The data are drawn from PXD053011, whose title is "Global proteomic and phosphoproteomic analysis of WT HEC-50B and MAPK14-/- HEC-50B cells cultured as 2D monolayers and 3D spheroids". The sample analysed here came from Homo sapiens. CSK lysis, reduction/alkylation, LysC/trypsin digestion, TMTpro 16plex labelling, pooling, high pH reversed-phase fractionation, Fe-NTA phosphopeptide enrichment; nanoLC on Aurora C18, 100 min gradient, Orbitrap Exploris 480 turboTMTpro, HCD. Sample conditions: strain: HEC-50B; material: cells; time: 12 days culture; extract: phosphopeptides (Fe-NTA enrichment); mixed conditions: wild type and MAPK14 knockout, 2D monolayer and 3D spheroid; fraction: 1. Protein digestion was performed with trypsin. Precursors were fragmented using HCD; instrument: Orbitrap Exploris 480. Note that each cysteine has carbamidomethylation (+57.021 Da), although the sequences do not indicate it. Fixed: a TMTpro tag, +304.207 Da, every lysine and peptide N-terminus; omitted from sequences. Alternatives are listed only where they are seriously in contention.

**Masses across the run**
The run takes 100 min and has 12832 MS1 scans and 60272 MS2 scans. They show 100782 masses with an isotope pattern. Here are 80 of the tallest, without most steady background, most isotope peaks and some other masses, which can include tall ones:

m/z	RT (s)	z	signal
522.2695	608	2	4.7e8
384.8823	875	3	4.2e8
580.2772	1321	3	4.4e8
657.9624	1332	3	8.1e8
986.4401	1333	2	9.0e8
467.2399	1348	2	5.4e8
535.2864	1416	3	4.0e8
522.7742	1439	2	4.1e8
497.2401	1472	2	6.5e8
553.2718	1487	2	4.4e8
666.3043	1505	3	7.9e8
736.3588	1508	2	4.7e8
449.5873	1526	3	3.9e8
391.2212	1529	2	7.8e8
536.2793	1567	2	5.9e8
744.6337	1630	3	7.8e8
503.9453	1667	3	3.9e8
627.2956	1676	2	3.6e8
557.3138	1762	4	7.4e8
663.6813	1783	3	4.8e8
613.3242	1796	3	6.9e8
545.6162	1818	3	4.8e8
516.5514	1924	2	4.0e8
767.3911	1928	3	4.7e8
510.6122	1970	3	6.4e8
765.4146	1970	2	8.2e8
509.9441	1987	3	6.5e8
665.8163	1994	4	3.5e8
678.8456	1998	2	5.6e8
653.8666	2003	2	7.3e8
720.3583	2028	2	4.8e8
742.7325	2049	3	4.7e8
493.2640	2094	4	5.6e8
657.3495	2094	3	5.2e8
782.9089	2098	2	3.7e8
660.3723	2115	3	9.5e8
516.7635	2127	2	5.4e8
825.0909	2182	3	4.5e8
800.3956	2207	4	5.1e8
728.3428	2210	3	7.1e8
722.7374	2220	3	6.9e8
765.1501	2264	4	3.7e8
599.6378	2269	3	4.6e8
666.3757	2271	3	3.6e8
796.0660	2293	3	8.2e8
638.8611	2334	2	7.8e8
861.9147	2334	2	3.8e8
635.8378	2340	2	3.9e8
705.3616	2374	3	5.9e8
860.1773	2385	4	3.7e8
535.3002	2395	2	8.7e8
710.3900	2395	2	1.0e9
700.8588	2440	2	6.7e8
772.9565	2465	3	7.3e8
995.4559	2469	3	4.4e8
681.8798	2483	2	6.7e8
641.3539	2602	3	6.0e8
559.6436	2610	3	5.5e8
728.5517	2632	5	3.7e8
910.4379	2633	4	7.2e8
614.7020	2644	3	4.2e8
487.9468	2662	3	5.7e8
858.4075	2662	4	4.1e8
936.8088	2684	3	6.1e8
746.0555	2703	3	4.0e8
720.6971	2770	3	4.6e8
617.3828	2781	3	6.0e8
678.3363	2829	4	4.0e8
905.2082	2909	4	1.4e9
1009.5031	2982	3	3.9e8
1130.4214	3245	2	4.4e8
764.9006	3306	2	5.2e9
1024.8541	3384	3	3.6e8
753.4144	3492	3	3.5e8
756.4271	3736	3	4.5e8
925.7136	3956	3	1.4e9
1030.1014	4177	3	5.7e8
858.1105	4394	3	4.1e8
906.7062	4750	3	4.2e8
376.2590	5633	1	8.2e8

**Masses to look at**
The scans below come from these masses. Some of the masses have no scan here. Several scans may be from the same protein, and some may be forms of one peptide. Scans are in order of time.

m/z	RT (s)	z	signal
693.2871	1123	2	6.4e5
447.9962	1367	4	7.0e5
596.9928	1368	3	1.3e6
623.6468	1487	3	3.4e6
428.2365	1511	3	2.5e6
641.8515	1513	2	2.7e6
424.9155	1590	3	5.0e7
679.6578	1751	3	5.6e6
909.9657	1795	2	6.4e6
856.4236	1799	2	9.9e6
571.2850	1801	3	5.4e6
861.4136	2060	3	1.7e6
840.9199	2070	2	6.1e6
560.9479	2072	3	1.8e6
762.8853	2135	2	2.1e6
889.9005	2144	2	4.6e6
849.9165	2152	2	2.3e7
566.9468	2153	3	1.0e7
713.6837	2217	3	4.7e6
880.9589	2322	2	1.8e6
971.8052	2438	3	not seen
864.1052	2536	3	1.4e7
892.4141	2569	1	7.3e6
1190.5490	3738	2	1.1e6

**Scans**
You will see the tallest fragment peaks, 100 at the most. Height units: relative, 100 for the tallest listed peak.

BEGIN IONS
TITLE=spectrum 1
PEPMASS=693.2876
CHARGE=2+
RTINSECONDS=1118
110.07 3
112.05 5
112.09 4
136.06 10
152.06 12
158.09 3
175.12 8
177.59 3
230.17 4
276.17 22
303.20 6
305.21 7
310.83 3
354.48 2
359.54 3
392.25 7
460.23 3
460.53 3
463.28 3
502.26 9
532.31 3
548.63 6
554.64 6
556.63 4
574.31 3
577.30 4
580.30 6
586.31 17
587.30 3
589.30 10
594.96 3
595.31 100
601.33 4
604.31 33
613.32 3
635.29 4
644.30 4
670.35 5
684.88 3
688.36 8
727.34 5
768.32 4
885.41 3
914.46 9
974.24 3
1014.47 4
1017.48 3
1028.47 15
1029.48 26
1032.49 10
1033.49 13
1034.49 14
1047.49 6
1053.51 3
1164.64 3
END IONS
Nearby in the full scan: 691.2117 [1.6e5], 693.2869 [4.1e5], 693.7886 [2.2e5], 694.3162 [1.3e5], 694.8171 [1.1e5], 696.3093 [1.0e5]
Rank 1: SAS(ph)S(ph)SPETR
Confidence: leaning
Could also be: SAS(ph)SS(ph)PETR, doubtful
Too few site-determining ions to place the modification firmly.
Protein: Serine/arginine repetitive matrix protein 2 (SRRM2, Q9UQ35)
Fragment assignments for the leading candidate: y1 = 175.12, y2 = 276.17, y4 = 502.26, y5 = 589.30, b1 = 392.25, b2 = 463.28, y1-17 = 158.09, b3-98 = 532.31, precursor-98^2 = 644.30, R-17 immonium = 112.09, cleaved tag = 305.21

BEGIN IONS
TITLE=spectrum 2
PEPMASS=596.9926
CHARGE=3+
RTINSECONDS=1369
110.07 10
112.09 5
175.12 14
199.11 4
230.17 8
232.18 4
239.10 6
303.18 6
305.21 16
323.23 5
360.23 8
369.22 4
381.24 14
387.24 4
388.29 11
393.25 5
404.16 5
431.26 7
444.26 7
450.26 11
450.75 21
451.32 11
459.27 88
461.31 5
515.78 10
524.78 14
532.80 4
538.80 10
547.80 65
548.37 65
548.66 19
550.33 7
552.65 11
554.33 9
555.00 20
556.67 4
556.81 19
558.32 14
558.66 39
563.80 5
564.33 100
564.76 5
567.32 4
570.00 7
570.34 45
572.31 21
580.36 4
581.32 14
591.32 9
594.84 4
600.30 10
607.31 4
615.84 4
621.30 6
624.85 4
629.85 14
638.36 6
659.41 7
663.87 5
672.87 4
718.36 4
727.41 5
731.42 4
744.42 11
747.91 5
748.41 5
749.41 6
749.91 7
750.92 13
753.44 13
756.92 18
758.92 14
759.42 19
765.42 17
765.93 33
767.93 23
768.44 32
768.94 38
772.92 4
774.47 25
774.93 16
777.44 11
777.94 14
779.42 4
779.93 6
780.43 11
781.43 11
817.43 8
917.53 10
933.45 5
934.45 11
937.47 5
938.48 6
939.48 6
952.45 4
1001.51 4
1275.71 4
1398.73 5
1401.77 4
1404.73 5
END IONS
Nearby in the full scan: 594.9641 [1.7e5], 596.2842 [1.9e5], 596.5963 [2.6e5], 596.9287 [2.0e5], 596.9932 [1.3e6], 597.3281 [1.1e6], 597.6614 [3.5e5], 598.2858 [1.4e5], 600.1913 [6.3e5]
Rank 1: RGSRSS(ph)PEPK
Confidence: fairly confident
Protein: Serine/arginine repetitive matrix protein 2 (SRRM2, Q9UQ35)
Fragment assignments: y1 = 451.32, y2 = 548.37, y4 = 774.47, b1 = 461.31, b4^2 = 381.24, b8^2 = 621.30, y3-18 = 659.41, y9-98^2 = 615.84, b6-98 = 917.53, b6-98^2 = 459.27, b8-98^2 = 572.31, precursor-98^3 = 564.33, precursor-17^3 = 591.32, R-17 immonium = 112.09, cleaved tag = 305.21

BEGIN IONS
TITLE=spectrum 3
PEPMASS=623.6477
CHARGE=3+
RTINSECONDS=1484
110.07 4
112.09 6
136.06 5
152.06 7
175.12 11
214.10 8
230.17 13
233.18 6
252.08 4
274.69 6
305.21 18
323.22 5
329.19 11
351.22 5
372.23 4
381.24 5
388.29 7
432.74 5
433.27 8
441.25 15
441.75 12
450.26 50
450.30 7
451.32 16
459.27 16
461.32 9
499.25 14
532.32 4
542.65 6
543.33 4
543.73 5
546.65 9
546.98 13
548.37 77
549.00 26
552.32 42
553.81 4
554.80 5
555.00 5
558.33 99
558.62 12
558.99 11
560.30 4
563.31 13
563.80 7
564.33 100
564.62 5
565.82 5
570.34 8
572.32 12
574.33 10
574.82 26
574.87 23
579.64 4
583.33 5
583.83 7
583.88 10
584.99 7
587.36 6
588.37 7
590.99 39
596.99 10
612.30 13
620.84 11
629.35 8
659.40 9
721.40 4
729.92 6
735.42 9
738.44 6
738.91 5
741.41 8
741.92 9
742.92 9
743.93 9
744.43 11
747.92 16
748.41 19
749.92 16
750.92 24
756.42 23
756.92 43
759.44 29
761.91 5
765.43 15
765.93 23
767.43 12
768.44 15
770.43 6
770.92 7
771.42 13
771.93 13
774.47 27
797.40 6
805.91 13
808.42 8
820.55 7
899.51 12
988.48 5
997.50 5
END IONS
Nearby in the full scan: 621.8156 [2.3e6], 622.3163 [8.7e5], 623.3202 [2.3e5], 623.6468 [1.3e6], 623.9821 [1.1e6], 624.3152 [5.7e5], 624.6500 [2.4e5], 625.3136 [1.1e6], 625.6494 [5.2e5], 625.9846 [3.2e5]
Compared with scan 2, the neutral mass is about 79.97 Da heavier. The peaks in common include scan 2's b1, y1, y2 and y4.
Rank 1: RGS(ph)RSS(ph)PEPK
Confidence: tentative
Could also be: RGSRS(ph)S(ph)PEPK, tentative; RGS(ph)RS(ph)SPEPK, doubtful
Too few site-determining ions to place the modification firmly.
Protein: Serine/arginine repetitive matrix protein 2 (SRRM2, Q9UQ35)
Fragment assignments for the leading candidate: y1 = 451.32, y2 = 548.37, y2^2 = 274.69, y4 = 774.47, b1 = 461.32, y3-18 = 659.40, b3-98 = 587.36, b4-98^2 = 372.23, b6-98 = 997.50, b6-98^2 = 499.25, b8-98^2 = 612.30, precursor-98^3 = 590.99, R-17 immonium = 112.09, cleaved tag = 305.21

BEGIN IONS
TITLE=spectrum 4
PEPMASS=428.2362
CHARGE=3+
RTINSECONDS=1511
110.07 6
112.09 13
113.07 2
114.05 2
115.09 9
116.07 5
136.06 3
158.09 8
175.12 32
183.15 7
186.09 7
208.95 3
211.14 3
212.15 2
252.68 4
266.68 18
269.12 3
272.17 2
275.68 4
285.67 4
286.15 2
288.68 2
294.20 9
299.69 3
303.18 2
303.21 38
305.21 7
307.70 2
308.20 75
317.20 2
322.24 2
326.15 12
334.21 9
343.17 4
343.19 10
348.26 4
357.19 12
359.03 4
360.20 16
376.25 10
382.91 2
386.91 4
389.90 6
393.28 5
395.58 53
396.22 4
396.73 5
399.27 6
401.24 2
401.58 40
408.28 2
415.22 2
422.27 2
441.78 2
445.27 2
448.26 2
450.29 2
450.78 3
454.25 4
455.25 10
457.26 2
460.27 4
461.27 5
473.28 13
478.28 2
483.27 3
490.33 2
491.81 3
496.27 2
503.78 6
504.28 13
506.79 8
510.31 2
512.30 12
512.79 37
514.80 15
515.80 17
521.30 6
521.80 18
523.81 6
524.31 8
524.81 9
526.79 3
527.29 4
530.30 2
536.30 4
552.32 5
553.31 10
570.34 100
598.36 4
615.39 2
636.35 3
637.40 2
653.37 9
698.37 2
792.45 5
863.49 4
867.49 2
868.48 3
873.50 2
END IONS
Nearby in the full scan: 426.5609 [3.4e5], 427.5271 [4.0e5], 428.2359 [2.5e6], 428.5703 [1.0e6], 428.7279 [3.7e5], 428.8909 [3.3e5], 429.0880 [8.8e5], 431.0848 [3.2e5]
Rank 1: ART(ph)PLGQR
Confidence: confident
Protein: Serine/arginine repetitive matrix protein 2 (SRRM2, Q9UQ35)
Fragment assignments: y1 = 175.12, y2 = 303.18, y3 = 360.20, y4 = 473.28, y5 = 570.34, y5^2 = 285.67, b1 = 376.25, b2^2 = 266.68, b3^2 = 357.19, y1-17 = 158.09, y2-17 = 286.15, y3-17 = 343.17, y5-17 = 553.31, y6-98 = 653.37, b3-98 = 615.39, b3-98^2 = 308.20, b6-98^2 = 441.78, a1 = 348.26, precursor-98^3 = 395.58, int PL-28 = 183.15, int GQ = 186.09, int PL = 211.14, int PLGQ = 396.22, R-17 immonium = 112.09, cleaved tag = 305.21

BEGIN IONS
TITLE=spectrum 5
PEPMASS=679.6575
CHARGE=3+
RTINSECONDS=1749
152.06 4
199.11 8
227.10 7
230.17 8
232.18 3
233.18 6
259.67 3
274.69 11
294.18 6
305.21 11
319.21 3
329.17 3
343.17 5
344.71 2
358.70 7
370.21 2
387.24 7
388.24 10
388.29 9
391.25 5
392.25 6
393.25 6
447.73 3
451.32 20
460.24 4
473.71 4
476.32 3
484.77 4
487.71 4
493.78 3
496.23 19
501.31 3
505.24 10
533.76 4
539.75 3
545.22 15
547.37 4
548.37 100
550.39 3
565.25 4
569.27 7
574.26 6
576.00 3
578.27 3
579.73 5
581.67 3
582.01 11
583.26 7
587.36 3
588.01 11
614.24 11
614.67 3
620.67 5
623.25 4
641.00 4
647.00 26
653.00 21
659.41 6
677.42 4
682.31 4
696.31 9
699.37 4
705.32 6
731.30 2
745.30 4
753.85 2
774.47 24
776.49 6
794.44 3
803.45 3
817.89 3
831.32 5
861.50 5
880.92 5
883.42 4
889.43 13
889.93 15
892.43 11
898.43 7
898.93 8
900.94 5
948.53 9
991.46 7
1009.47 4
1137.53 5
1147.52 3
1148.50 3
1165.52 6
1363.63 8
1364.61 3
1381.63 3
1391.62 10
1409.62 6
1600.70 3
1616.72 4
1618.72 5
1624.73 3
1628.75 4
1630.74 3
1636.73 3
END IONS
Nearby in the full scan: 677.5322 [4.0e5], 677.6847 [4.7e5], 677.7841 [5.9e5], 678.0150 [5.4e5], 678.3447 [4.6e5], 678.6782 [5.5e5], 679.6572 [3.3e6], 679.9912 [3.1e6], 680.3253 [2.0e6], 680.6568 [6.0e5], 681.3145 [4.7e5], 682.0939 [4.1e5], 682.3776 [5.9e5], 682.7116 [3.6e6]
Rank 1: GRS(ph)ECDSSPEPK
Confidence: confident
Protein: Serine/arginine repetitive matrix protein 2 (SRRM2, Q9UQ35)
Fragment assignments: y1 = 451.32, y2 = 548.37, y2^2 = 274.69, y3 = 677.42, y4 = 774.47, y5 = 861.50, y6 = 948.53, b2^2 = 259.67, b3^2 = 343.17, b5^2 = 487.71, b6^2 = 545.22, b10^2 = 745.30, y3-18 = 659.41, b2-17 = 501.31, b3-98 = 587.36, b3-98^2 = 294.18, b4-98^2 = 358.70, b6-98 = 991.46, b6-98^2 = 496.23, b7-98^2 = 539.75, b7-18^2 = 579.73, b8-98 = 1165.52, b8-98^2 = 583.26, b8-18^2 = 623.25, b10-98 = 1391.62, b10-98^2 = 696.31, precursor-98^3 = 647.00, int PE-28 = 199.11, int PE = 227.10, cleaved tag = 305.21

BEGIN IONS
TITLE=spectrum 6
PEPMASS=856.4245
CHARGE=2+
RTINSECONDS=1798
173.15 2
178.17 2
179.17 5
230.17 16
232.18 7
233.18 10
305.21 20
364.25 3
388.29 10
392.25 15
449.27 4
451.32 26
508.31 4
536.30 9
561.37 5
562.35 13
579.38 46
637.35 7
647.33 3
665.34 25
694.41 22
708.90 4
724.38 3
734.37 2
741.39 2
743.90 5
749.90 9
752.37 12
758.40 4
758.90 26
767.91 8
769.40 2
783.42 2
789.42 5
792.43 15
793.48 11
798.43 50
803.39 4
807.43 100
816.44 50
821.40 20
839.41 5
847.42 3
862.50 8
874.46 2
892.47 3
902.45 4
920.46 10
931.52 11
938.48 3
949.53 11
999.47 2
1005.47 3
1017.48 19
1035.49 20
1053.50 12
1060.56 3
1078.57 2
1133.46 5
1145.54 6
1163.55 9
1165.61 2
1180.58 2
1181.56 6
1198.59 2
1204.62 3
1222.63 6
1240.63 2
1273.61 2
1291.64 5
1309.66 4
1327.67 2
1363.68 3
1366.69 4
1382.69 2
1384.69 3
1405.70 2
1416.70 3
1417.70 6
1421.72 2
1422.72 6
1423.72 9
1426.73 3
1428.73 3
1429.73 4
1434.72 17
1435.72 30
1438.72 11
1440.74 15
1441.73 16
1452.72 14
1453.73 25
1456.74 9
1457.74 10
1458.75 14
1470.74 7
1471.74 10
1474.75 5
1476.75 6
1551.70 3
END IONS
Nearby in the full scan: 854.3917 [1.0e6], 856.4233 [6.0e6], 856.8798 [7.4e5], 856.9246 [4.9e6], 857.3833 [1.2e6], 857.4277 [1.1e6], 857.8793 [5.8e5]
Rank 1: SGSESS(ph)VDQK
Confidence: confident
Protein: Serine/arginine repetitive matrix protein 2 (SRRM2, Q9UQ35)
Fragment assignments: y1 = 451.32, y2 = 579.38, y3 = 694.41, y4 = 793.48, b1 = 392.25, b2 = 449.27, b3 = 536.30, b4 = 665.34, b5 = 752.37, b8 = 1133.46, y2-18 = 561.37, y2-17 = 562.35, y5-98 = 862.50, y6-98 = 949.53, y7-98 = 1078.57, y8-98 = 1165.61, y9-98 = 1222.63, b4-18 = 647.33, b5-18 = 734.37, b6-98 = 821.40, b7-98 = 920.46, b8-98 = 1035.49, b9-98 = 1163.55, a1 = 364.25, a3 = 508.31, a4 = 637.35, a5 = 724.38, precursor-98^2 = 807.43, precursor-18^2 = 847.42, cleaved tag = 305.21

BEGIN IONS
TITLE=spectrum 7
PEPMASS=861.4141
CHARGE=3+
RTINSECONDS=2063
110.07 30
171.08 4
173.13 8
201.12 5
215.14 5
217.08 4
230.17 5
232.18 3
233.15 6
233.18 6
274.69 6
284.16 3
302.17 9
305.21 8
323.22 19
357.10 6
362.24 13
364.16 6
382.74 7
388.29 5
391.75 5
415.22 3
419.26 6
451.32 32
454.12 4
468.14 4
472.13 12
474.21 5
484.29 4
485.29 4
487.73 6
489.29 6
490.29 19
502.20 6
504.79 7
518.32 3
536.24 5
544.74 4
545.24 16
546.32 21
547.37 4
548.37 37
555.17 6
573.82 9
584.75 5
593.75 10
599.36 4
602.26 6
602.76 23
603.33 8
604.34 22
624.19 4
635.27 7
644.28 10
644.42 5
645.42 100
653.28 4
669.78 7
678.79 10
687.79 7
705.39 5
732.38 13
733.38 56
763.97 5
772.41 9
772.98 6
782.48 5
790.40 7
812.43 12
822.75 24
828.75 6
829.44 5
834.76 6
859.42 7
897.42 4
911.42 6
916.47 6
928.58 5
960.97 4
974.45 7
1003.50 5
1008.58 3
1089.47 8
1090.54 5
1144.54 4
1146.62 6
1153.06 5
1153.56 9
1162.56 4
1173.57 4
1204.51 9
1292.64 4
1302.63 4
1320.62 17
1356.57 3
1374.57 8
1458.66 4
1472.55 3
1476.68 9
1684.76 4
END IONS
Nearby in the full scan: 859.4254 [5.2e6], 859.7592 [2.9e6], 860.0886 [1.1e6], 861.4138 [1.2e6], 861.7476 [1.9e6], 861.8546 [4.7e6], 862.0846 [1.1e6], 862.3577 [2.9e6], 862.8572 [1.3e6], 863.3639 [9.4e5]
Rank 1: GPSPEGSSSTESS(ph)PEHPPK
Confidence: leaning
Could also be: GPSPEGSSSTES(ph)SPEHPPK, doubtful
Too few site-determining ions to place the modification firmly.
Protein: Serine/arginine repetitive matrix protein 2 (SRRM2, Q9UQ35)
Fragment assignments for the leading candidate: y1 = 451.32, y2 = 548.37, y2^2 = 274.69, y3 = 645.42, y3^2 = 323.22, y4 = 782.48, y4^2 = 391.75, y6 = 1008.58, y6^2 = 504.79, b1 = 362.24, b3 = 546.32, b6 = 829.44, b7 = 916.47, b8 = 1003.50, b9 = 1090.54, b11 = 1320.62, b10-18 = 1173.57, b13-98 = 1476.68, a3 = 518.32, precursor-98^3 = 828.75, int PEH = 364.16, H immonium = 110.07, cleaved tag = 305.21

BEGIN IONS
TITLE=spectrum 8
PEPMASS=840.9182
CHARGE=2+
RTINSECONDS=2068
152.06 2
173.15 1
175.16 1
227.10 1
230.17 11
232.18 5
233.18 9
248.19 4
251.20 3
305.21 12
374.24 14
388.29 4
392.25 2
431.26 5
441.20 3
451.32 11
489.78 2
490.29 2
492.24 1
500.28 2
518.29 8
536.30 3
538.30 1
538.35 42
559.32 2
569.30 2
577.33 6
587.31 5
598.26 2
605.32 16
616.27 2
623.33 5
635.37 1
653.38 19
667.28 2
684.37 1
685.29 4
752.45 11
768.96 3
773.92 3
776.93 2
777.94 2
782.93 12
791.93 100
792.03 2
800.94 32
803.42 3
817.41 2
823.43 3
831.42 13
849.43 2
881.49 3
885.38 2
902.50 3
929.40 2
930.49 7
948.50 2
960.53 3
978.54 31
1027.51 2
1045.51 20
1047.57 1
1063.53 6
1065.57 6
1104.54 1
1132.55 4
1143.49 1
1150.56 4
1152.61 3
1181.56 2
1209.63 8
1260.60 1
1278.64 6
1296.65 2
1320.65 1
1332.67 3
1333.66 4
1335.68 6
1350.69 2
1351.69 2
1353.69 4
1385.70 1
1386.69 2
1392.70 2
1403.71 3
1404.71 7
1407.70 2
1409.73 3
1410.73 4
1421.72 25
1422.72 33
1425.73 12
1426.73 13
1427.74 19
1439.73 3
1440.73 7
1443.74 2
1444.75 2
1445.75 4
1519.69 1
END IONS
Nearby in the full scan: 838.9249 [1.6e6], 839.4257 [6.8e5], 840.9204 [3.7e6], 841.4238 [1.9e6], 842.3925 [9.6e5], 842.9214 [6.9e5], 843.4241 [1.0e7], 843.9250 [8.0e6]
Rank 1: S(ph)GSSPEVDSK
Confidence: fairly confident
Could also be: SGS(ph)SPEVDSK, doubtful
Too few site-determining ions to place the modification firmly.
Protein: Serine/arginine repetitive matrix protein 2 (SRRM2, Q9UQ35)
Fragment assignments for the leading candidate: y1 = 451.32, y2 = 538.35, y3 = 653.38, y4 = 752.45, y5 = 881.49, y6 = 978.54, y6^2 = 489.78, y7 = 1065.57, y8 = 1152.61, y9 = 1209.63, y9^2 = 605.32, b3 = 616.27, b6 = 929.40, b8 = 1143.49, y3-18 = 635.37, y6-18 = 960.53, y7-18 = 1047.57, b2-98 = 431.26, b3-98 = 518.29, b3-18 = 598.26, b4-18 = 685.29, b6-98 = 831.42, b7-98 = 930.49, b8-98 = 1045.51, b9-98 = 1132.55, precursor-98^2 = 791.93, int PE = 227.10, int PEVD = 441.20, cleaved tag = 305.21

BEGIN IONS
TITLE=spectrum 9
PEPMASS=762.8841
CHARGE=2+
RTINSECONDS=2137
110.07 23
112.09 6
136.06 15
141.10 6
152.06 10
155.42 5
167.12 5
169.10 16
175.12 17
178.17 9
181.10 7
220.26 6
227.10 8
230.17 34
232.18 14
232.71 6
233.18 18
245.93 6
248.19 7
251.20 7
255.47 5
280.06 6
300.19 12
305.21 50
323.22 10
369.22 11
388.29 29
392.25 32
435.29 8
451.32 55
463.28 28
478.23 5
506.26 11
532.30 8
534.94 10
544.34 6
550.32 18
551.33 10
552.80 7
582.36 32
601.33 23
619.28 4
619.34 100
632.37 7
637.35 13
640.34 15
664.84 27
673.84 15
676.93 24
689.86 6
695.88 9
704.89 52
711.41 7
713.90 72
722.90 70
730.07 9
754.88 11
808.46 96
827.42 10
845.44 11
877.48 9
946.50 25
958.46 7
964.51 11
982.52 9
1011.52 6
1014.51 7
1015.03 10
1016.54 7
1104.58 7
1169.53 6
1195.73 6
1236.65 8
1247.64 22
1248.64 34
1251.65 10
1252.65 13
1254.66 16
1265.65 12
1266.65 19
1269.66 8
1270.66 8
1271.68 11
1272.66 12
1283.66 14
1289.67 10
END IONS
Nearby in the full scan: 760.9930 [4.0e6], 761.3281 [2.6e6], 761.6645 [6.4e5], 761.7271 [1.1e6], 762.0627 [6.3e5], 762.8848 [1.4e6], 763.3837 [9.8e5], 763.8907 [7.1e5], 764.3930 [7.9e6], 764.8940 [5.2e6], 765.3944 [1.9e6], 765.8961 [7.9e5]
Rank 1: SASS(ph)PEMK
Confidence: confident
Protein: Serine/arginine repetitive matrix protein 2 (SRRM2, Q9UQ35)
Fragment assignments: y1 = 451.32, y2 = 582.36, y3 = 711.41, y4 = 808.46, b1 = 392.25, b2 = 463.28, b3 = 550.32, y5-98 = 877.48, y6-98 = 964.51, b3-18 = 532.30, b4-98 = 619.34, b6-98 = 845.44, a2 = 435.29, precursor-98^2 = 713.90, cleaved tag = 305.21

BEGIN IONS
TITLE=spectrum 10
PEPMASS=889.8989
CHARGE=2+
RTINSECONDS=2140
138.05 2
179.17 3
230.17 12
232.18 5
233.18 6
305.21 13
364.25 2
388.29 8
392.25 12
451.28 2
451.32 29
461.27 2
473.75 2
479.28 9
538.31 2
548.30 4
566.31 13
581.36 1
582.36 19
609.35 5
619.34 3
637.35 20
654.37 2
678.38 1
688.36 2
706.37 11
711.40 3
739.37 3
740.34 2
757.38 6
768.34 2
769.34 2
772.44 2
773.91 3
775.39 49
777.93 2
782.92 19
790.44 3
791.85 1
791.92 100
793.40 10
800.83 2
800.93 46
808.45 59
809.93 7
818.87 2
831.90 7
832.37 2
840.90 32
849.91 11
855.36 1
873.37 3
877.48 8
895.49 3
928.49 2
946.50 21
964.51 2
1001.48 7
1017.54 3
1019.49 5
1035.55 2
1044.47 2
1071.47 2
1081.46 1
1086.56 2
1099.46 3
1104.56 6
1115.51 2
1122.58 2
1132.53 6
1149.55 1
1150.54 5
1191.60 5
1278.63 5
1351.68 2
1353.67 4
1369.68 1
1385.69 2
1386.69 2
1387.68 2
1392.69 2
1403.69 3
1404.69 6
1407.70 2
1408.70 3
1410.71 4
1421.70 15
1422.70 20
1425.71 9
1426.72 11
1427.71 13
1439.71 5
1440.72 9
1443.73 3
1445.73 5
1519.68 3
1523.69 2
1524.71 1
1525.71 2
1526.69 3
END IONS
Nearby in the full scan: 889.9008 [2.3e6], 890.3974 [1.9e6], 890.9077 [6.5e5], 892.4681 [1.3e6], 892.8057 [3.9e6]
Against scan 9, the neutral mass is about 254.03 Da heavier. The peaks in common include that scan's b1, y1, y2, y3 and y4.
Rank 1: SSSAS(ph)S(ph)PEMK
Confidence: confident
Protein: Serine/arginine repetitive matrix protein 2 (SRRM2, Q9UQ35)
Fragment assignments: y1 = 451.32, y2 = 582.36, y3 = 711.40, y4 = 808.45, b1 = 392.25, b2 = 479.28, b3 = 566.31, b4 = 637.35, y4-18 = 790.44, y5-98 = 877.48, y6-98 = 1044.47, y7-98 = 1115.51, b2-18 = 461.27, b3-18 = 548.30, b4-18 = 619.34, b5-98 = 706.37, b6-98 = 873.37, b8-98 = 1099.46, a1 = 364.25, a2 = 451.28, a3 = 538.31, a4 = 609.35, cleaved tag = 305.21

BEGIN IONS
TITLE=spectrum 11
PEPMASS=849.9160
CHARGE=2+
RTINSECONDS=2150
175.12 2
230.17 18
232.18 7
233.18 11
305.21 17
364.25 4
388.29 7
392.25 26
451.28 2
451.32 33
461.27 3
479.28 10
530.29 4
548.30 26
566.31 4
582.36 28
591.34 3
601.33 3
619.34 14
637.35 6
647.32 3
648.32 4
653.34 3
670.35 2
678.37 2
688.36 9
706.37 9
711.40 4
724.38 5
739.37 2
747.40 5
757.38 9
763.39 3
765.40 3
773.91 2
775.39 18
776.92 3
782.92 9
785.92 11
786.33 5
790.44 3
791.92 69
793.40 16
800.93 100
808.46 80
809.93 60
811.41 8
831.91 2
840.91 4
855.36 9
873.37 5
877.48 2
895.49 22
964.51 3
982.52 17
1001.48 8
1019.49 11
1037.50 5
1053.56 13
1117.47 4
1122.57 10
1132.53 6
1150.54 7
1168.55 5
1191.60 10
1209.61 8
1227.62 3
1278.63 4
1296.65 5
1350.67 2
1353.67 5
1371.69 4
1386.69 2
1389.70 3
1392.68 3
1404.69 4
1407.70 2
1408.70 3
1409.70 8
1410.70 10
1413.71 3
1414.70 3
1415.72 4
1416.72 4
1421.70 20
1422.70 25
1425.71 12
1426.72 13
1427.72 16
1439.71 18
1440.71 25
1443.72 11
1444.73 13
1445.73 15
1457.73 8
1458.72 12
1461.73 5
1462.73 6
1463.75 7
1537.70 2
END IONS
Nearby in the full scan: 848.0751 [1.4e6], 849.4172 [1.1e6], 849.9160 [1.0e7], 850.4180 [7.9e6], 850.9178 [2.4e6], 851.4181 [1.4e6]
Relative to scan 10, this peptide measures about 79.97 Da lighter. The peaks in common include that scan's b1, b2, y1, y2, y3 and y4.
Rank 1: SSS(ph)ASSPEMK
Confidence: fairly confident
Could also be: SSSASS(ph)PEMK, doubtful
Too few site-determining ions to place the modification firmly.
Protein: Serine/arginine repetitive matrix protein 2 (SRRM2, Q9UQ35)
Fragment assignments for the leading candidate: y1 = 451.32, y2 = 582.36, y3 = 711.40, y4 = 808.46, y5 = 895.49, y6 = 982.52, y7 = 1053.56, b1 = 392.25, b2 = 479.28, b8 = 1117.47, y4-18 = 790.44, y5-18 = 877.48, y6-18 = 964.51, y8-98 = 1122.57, y9-98 = 1209.61, b2-18 = 461.27, b3-98 = 548.30, b4-98 = 619.34, b5-98 = 706.37, b5-18 = 786.33, b6-98 = 793.40, b6-18 = 873.37, b8-98 = 1019.49, b9-98 = 1150.54, a1 = 364.25, a2 = 451.28, precursor-98^2 = 800.93, precursor-18^2 = 840.91, cleaved tag = 305.21

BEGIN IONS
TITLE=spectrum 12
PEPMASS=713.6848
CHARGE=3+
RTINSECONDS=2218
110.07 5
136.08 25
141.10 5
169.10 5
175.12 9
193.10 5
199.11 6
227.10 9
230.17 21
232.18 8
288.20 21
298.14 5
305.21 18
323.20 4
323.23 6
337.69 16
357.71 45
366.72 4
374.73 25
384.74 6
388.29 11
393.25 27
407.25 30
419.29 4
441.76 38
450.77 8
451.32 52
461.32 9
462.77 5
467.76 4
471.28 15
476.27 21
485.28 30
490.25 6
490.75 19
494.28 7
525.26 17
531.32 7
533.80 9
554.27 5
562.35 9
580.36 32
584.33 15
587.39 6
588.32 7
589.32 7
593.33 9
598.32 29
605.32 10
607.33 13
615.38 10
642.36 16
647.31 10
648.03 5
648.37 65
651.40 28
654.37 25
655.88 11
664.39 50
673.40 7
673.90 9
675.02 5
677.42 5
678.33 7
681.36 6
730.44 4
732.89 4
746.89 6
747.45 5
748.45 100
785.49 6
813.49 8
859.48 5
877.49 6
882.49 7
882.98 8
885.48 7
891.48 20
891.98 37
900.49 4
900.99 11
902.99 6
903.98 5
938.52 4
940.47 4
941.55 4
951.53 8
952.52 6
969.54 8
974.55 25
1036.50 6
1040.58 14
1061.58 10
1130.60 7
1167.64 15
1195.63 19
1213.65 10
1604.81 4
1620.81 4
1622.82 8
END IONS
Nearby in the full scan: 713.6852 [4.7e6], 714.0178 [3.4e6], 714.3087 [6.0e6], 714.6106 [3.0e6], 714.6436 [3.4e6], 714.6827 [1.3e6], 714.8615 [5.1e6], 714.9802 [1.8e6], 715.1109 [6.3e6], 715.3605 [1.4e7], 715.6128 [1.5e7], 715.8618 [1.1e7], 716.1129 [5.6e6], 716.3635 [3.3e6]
Rank 1: RSPS(ph)VS(ph)SPEPAEK
Confidence: fairly confident
Could also be: RSPS(ph)VSS(ph)PEPAEK, doubtful
Too few site-determining ions to place the modification firmly.
Protein: Serine/arginine repetitive matrix protein 2 (SRRM2, Q9UQ35)
Fragment assignments for the leading candidate: y1 = 451.32, y2 = 580.36, y3 = 651.40, y4 = 748.45, y4^2 = 374.73, y5 = 877.49, y6 = 974.55, y7 = 1061.58, b1 = 461.32, b3^2 = 323.20, y2-18 = 562.35, y4-18 = 730.44, y5-18 = 859.48, y8-98 = 1130.60, b2-17 = 531.32, b4-98^2 = 357.71, b5-98 = 813.49, b5-98^2 = 407.25, b6-98^2 = 490.75, b9-98^2 = 647.31, int EPA = 298.14, cleaved tag = 305.21

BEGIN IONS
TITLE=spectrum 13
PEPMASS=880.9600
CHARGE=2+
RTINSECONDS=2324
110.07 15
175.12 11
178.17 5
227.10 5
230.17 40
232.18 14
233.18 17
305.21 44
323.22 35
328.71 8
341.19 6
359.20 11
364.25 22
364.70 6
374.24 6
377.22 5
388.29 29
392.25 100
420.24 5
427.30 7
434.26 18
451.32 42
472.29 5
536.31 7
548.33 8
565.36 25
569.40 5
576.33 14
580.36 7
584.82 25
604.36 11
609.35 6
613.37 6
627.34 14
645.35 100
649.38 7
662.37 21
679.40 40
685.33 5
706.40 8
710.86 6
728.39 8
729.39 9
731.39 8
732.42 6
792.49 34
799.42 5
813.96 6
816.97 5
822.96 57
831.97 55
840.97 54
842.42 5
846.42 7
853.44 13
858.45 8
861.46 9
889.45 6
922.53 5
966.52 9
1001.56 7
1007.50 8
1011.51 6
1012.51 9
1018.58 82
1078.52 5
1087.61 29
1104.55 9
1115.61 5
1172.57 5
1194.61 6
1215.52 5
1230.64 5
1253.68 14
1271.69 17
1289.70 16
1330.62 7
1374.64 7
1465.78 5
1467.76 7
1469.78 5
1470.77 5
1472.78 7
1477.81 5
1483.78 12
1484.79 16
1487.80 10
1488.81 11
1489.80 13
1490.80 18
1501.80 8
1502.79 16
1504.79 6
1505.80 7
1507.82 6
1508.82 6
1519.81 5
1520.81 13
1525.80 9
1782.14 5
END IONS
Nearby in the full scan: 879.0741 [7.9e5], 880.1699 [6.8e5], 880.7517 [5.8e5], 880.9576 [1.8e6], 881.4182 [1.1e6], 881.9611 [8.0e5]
Rank 1: SPSS(ph)PELNNK
Confidence: confident
Protein: Serine/arginine repetitive matrix protein 2 (SRRM2, Q9UQ35)
Fragment assignments: y1 = 451.32, y2 = 565.36, y3 = 679.40, y4 = 792.49, y6 = 1018.58, y9^2 = 685.33, b1 = 392.25, b3 = 576.33, y6-17 = 1001.56, y7-98 = 1087.61, y9-98 = 1271.69, b4-98 = 645.35, a1 = 364.25, a3 = 548.33, precursor-98^2 = 831.97, cleaved tag = 305.21

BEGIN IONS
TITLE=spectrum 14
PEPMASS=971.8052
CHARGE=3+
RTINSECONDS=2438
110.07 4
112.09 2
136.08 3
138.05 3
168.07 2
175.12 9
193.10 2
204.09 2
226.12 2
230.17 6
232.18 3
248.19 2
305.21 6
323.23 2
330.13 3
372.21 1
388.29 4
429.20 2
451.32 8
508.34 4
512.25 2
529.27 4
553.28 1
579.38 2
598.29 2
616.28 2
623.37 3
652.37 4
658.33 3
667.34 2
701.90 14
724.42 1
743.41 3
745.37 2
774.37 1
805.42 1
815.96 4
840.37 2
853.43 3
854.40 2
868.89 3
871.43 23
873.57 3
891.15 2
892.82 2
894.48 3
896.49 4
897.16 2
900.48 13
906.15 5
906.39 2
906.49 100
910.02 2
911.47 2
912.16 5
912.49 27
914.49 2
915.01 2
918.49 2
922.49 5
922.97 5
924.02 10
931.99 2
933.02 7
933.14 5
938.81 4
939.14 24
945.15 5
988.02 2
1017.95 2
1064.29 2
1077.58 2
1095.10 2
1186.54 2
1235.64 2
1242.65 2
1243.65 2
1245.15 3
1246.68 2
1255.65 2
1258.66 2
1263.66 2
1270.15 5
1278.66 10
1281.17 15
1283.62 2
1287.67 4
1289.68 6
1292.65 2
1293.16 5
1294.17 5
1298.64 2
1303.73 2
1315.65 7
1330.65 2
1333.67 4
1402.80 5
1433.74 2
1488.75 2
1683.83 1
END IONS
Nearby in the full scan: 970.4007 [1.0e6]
Rank 1: S(ph)RSGS(ph)SQELDVKPSASPQER
Confidence: doubtful
Could also be: SRS(ph)GS(ph)SQELDVKPSASPQER, doubtful; S(ph)RS(ph)GSSQELDVKPSASPQER, doubtful; S(ph)RSGSS(ph)QELDVKPSASPQER, doubtful
Too few site-determining ions to place the modification firmly.
Protein: Serine/arginine repetitive matrix protein 2 (SRRM2, Q9UQ35), if the peptide is right
Fragment assignments for the leading candidate: y1 = 175.12, y4 = 529.27, y7 = 774.37, y8 = 871.43, y9 = 1303.73, y9^2 = 652.37, y10 = 1402.80, y10^2 = 701.90, y12^2 = 815.96, y15^2 = 988.02, y4-17 = 512.25, y5-18 = 598.29, y8-18 = 853.43, y8-17 = 854.40, precursor-98^3 = 939.14, R-17 immonium = 112.09, cleaved tag = 305.21

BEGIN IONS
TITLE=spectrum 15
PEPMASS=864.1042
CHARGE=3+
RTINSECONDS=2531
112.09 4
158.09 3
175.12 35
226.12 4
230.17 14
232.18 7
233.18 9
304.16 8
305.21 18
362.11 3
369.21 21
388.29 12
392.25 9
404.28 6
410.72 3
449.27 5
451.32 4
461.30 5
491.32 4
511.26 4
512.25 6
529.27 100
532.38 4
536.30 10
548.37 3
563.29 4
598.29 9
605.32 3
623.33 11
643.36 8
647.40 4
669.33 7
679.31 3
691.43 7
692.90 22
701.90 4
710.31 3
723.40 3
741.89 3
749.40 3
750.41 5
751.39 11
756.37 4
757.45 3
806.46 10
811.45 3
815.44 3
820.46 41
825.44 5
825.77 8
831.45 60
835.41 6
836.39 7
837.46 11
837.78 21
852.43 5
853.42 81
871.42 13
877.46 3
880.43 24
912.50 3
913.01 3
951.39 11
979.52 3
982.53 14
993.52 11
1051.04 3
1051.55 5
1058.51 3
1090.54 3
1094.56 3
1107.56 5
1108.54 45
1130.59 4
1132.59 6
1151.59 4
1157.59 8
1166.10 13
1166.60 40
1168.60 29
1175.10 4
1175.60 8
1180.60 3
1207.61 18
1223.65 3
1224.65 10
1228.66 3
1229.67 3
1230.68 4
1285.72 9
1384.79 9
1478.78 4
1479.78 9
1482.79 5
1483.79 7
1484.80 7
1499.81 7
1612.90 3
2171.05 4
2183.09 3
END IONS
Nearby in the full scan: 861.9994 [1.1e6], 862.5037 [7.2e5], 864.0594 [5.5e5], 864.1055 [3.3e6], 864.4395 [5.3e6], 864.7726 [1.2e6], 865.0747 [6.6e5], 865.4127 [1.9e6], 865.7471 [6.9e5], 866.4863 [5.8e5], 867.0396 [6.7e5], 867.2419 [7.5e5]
Rank 1: SGSSQELDVKPSAS(ph)PQER
Confidence: confident
Protein: Serine/arginine repetitive matrix protein 2 (SRRM2, Q9UQ35)
Fragment assignments: y1 = 175.12, y2 = 304.16, y4 = 529.27, y8 = 951.39, y10^2 = 741.89, b1 = 392.25, b2 = 449.27, b3 = 536.30, b4 = 623.33, b5 = 751.39, b6 = 880.43, b7 = 993.52, b8 = 1108.54, b9 = 1207.61, b10^2 = 820.46, b12^2 = 912.50, y1-17 = 158.09, y4-18 = 511.26, y4-17 = 512.25, y5-98 = 598.29, y6-98 = 669.33, y7-98 = 756.37, y8-98 = 853.42, y9-98 = 1285.72, y9-98^2 = 643.36, y10-98 = 1384.79, y10-98^2 = 692.90, y11-98 = 1499.81, y11-98^2 = 750.41, y12-98 = 1612.90, y17-98^2 = 1051.04, b4-18 = 605.32, b8-18 = 1090.54, b10-18^2 = 811.45, b14-98^2 = 982.53, a5 = 723.40, a6 = 852.43, precursor-98^3 = 831.45, int PQ = 226.12, int VK = 532.38, int DVK = 647.40, R-17 immonium = 112.09, cleaved tag = 305.21, b12^2 13C = 913.01, y17-98^2 13C = 1051.55

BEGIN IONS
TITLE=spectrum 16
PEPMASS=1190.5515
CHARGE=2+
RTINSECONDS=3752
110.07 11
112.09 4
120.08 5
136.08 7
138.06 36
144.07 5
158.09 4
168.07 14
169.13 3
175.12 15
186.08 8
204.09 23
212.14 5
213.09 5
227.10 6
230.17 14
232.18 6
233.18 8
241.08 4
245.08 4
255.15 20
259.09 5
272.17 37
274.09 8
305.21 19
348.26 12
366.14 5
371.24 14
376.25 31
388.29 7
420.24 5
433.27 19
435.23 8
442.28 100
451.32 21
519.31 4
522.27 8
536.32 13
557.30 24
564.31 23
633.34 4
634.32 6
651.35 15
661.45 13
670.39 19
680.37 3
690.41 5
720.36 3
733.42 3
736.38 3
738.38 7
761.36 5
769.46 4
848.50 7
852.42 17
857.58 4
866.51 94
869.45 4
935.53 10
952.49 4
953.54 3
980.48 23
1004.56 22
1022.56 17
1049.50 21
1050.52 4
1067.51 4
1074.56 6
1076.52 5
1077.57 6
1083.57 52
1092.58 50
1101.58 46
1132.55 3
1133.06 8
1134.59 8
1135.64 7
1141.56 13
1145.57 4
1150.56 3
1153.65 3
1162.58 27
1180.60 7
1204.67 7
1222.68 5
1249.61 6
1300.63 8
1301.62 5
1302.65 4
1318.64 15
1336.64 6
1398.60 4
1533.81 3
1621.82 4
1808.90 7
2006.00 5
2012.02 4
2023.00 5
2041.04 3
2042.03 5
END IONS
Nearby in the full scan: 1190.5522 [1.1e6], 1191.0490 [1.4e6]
Rank 1: AGMSSNQS(ph)ISS(ph)PVLDAVPR
Confidence: leaning
Could also be: AGMSSNQSIS(ph)S(ph)PVLDAVPR, doubtful
Too few site-determining ions to place the modification firmly.
Protein: Serine/arginine repetitive matrix protein 2 (SRRM2, Q9UQ35)
Fragment assignments for the leading candidate: y1 = 175.12, y2 = 272.17, y3 = 371.24, y4 = 442.28, y5 = 557.30, y6 = 670.39, y7 = 769.46, y8 = 866.51, b1 = 376.25, b2 = 433.27, b3 = 564.31, b4 = 651.35, b5 = 738.38, b6 = 852.42, b7 = 980.48, y1-17 = 158.09, y2-17 = 255.15, y8-18 = 848.50, y9-98 = 935.53, y10-98 = 1022.56, y11-98 = 1135.64, y12-98 = 1302.65, b5-18 = 720.36, b8-98 = 1049.50, b9-98 = 1162.58, b10-98 = 1249.61, a1 = 348.26, a3 = 536.32, a7 = 952.49, precursor-98^2 = 1141.56, R-17 immonium = 112.09, cleaved tag = 305.21

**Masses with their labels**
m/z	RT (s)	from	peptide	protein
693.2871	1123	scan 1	SAS(ph)S(ph)SPETR (site uncertain)	SRRM2
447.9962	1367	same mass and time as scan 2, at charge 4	RGSRSS(ph)PEPK	SRRM2
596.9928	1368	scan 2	RGSRSS(ph)PEPK	SRRM2
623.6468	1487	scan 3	RGS(ph)RSS(ph)PEPK (site uncertain)	SRRM2
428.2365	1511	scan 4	ART(ph)PLGQR	SRRM2
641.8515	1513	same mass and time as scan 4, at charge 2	ART(ph)PLGQR	SRRM2
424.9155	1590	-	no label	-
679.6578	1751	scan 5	GRS(ph)ECDSSPEPK	SRRM2
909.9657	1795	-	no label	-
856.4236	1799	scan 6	SGSESS(ph)VDQK	SRRM2
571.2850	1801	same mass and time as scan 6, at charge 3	SGSESS(ph)VDQK	SRRM2
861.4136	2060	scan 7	GPSPEGSSSTESS(ph)PEHPPK (site uncertain)	SRRM2
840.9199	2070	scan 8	S(ph)GSSPEVDSK (site uncertain)	SRRM2
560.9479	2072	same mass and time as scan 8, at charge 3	S(ph)GSSPEVDSK (site uncertain)	SRRM2
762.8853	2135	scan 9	SASS(ph)PEMK	SRRM2
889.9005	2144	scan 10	SSSAS(ph)S(ph)PEMK	SRRM2
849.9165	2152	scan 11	SSS(ph)ASSPEMK (site uncertain)	SRRM2
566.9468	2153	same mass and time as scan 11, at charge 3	SSS(ph)ASSPEMK (site uncertain)	SRRM2
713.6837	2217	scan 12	RSPS(ph)VS(ph)SPEPAEK (site uncertain)	SRRM2
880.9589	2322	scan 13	SPSS(ph)PELNNK	SRRM2
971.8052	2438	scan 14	S(ph)RSGS(ph)SQELDVKPSASPQER (only a guess)	SRRM2, if the peptide is right
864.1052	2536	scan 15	SGSSQELDVKPSAS(ph)PQER	SRRM2
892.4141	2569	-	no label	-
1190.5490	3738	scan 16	AGMSSNQS(ph)ISS(ph)PVLDAVPR (site uncertain)	SRRM2

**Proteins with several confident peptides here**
- Scans 1, 2, 3, 4, 5, 6, 7, 8, 9, 10, 11, 12, 13, 15 and 16: 13 peptides of Serine/arginine repetitive matrix protein 2 (SRRM2, Q9UQ35). These scans cover residues 1394-1412, 1419-1428, 1476-1487, 1499-1508, 1517-1526, 1529-1536, 1539-1556, 1579-1588, 1646-1664, 1670-1679, 1709-1717 and 1726-1738 of its 2752 residues. Scan 14 may belong here too.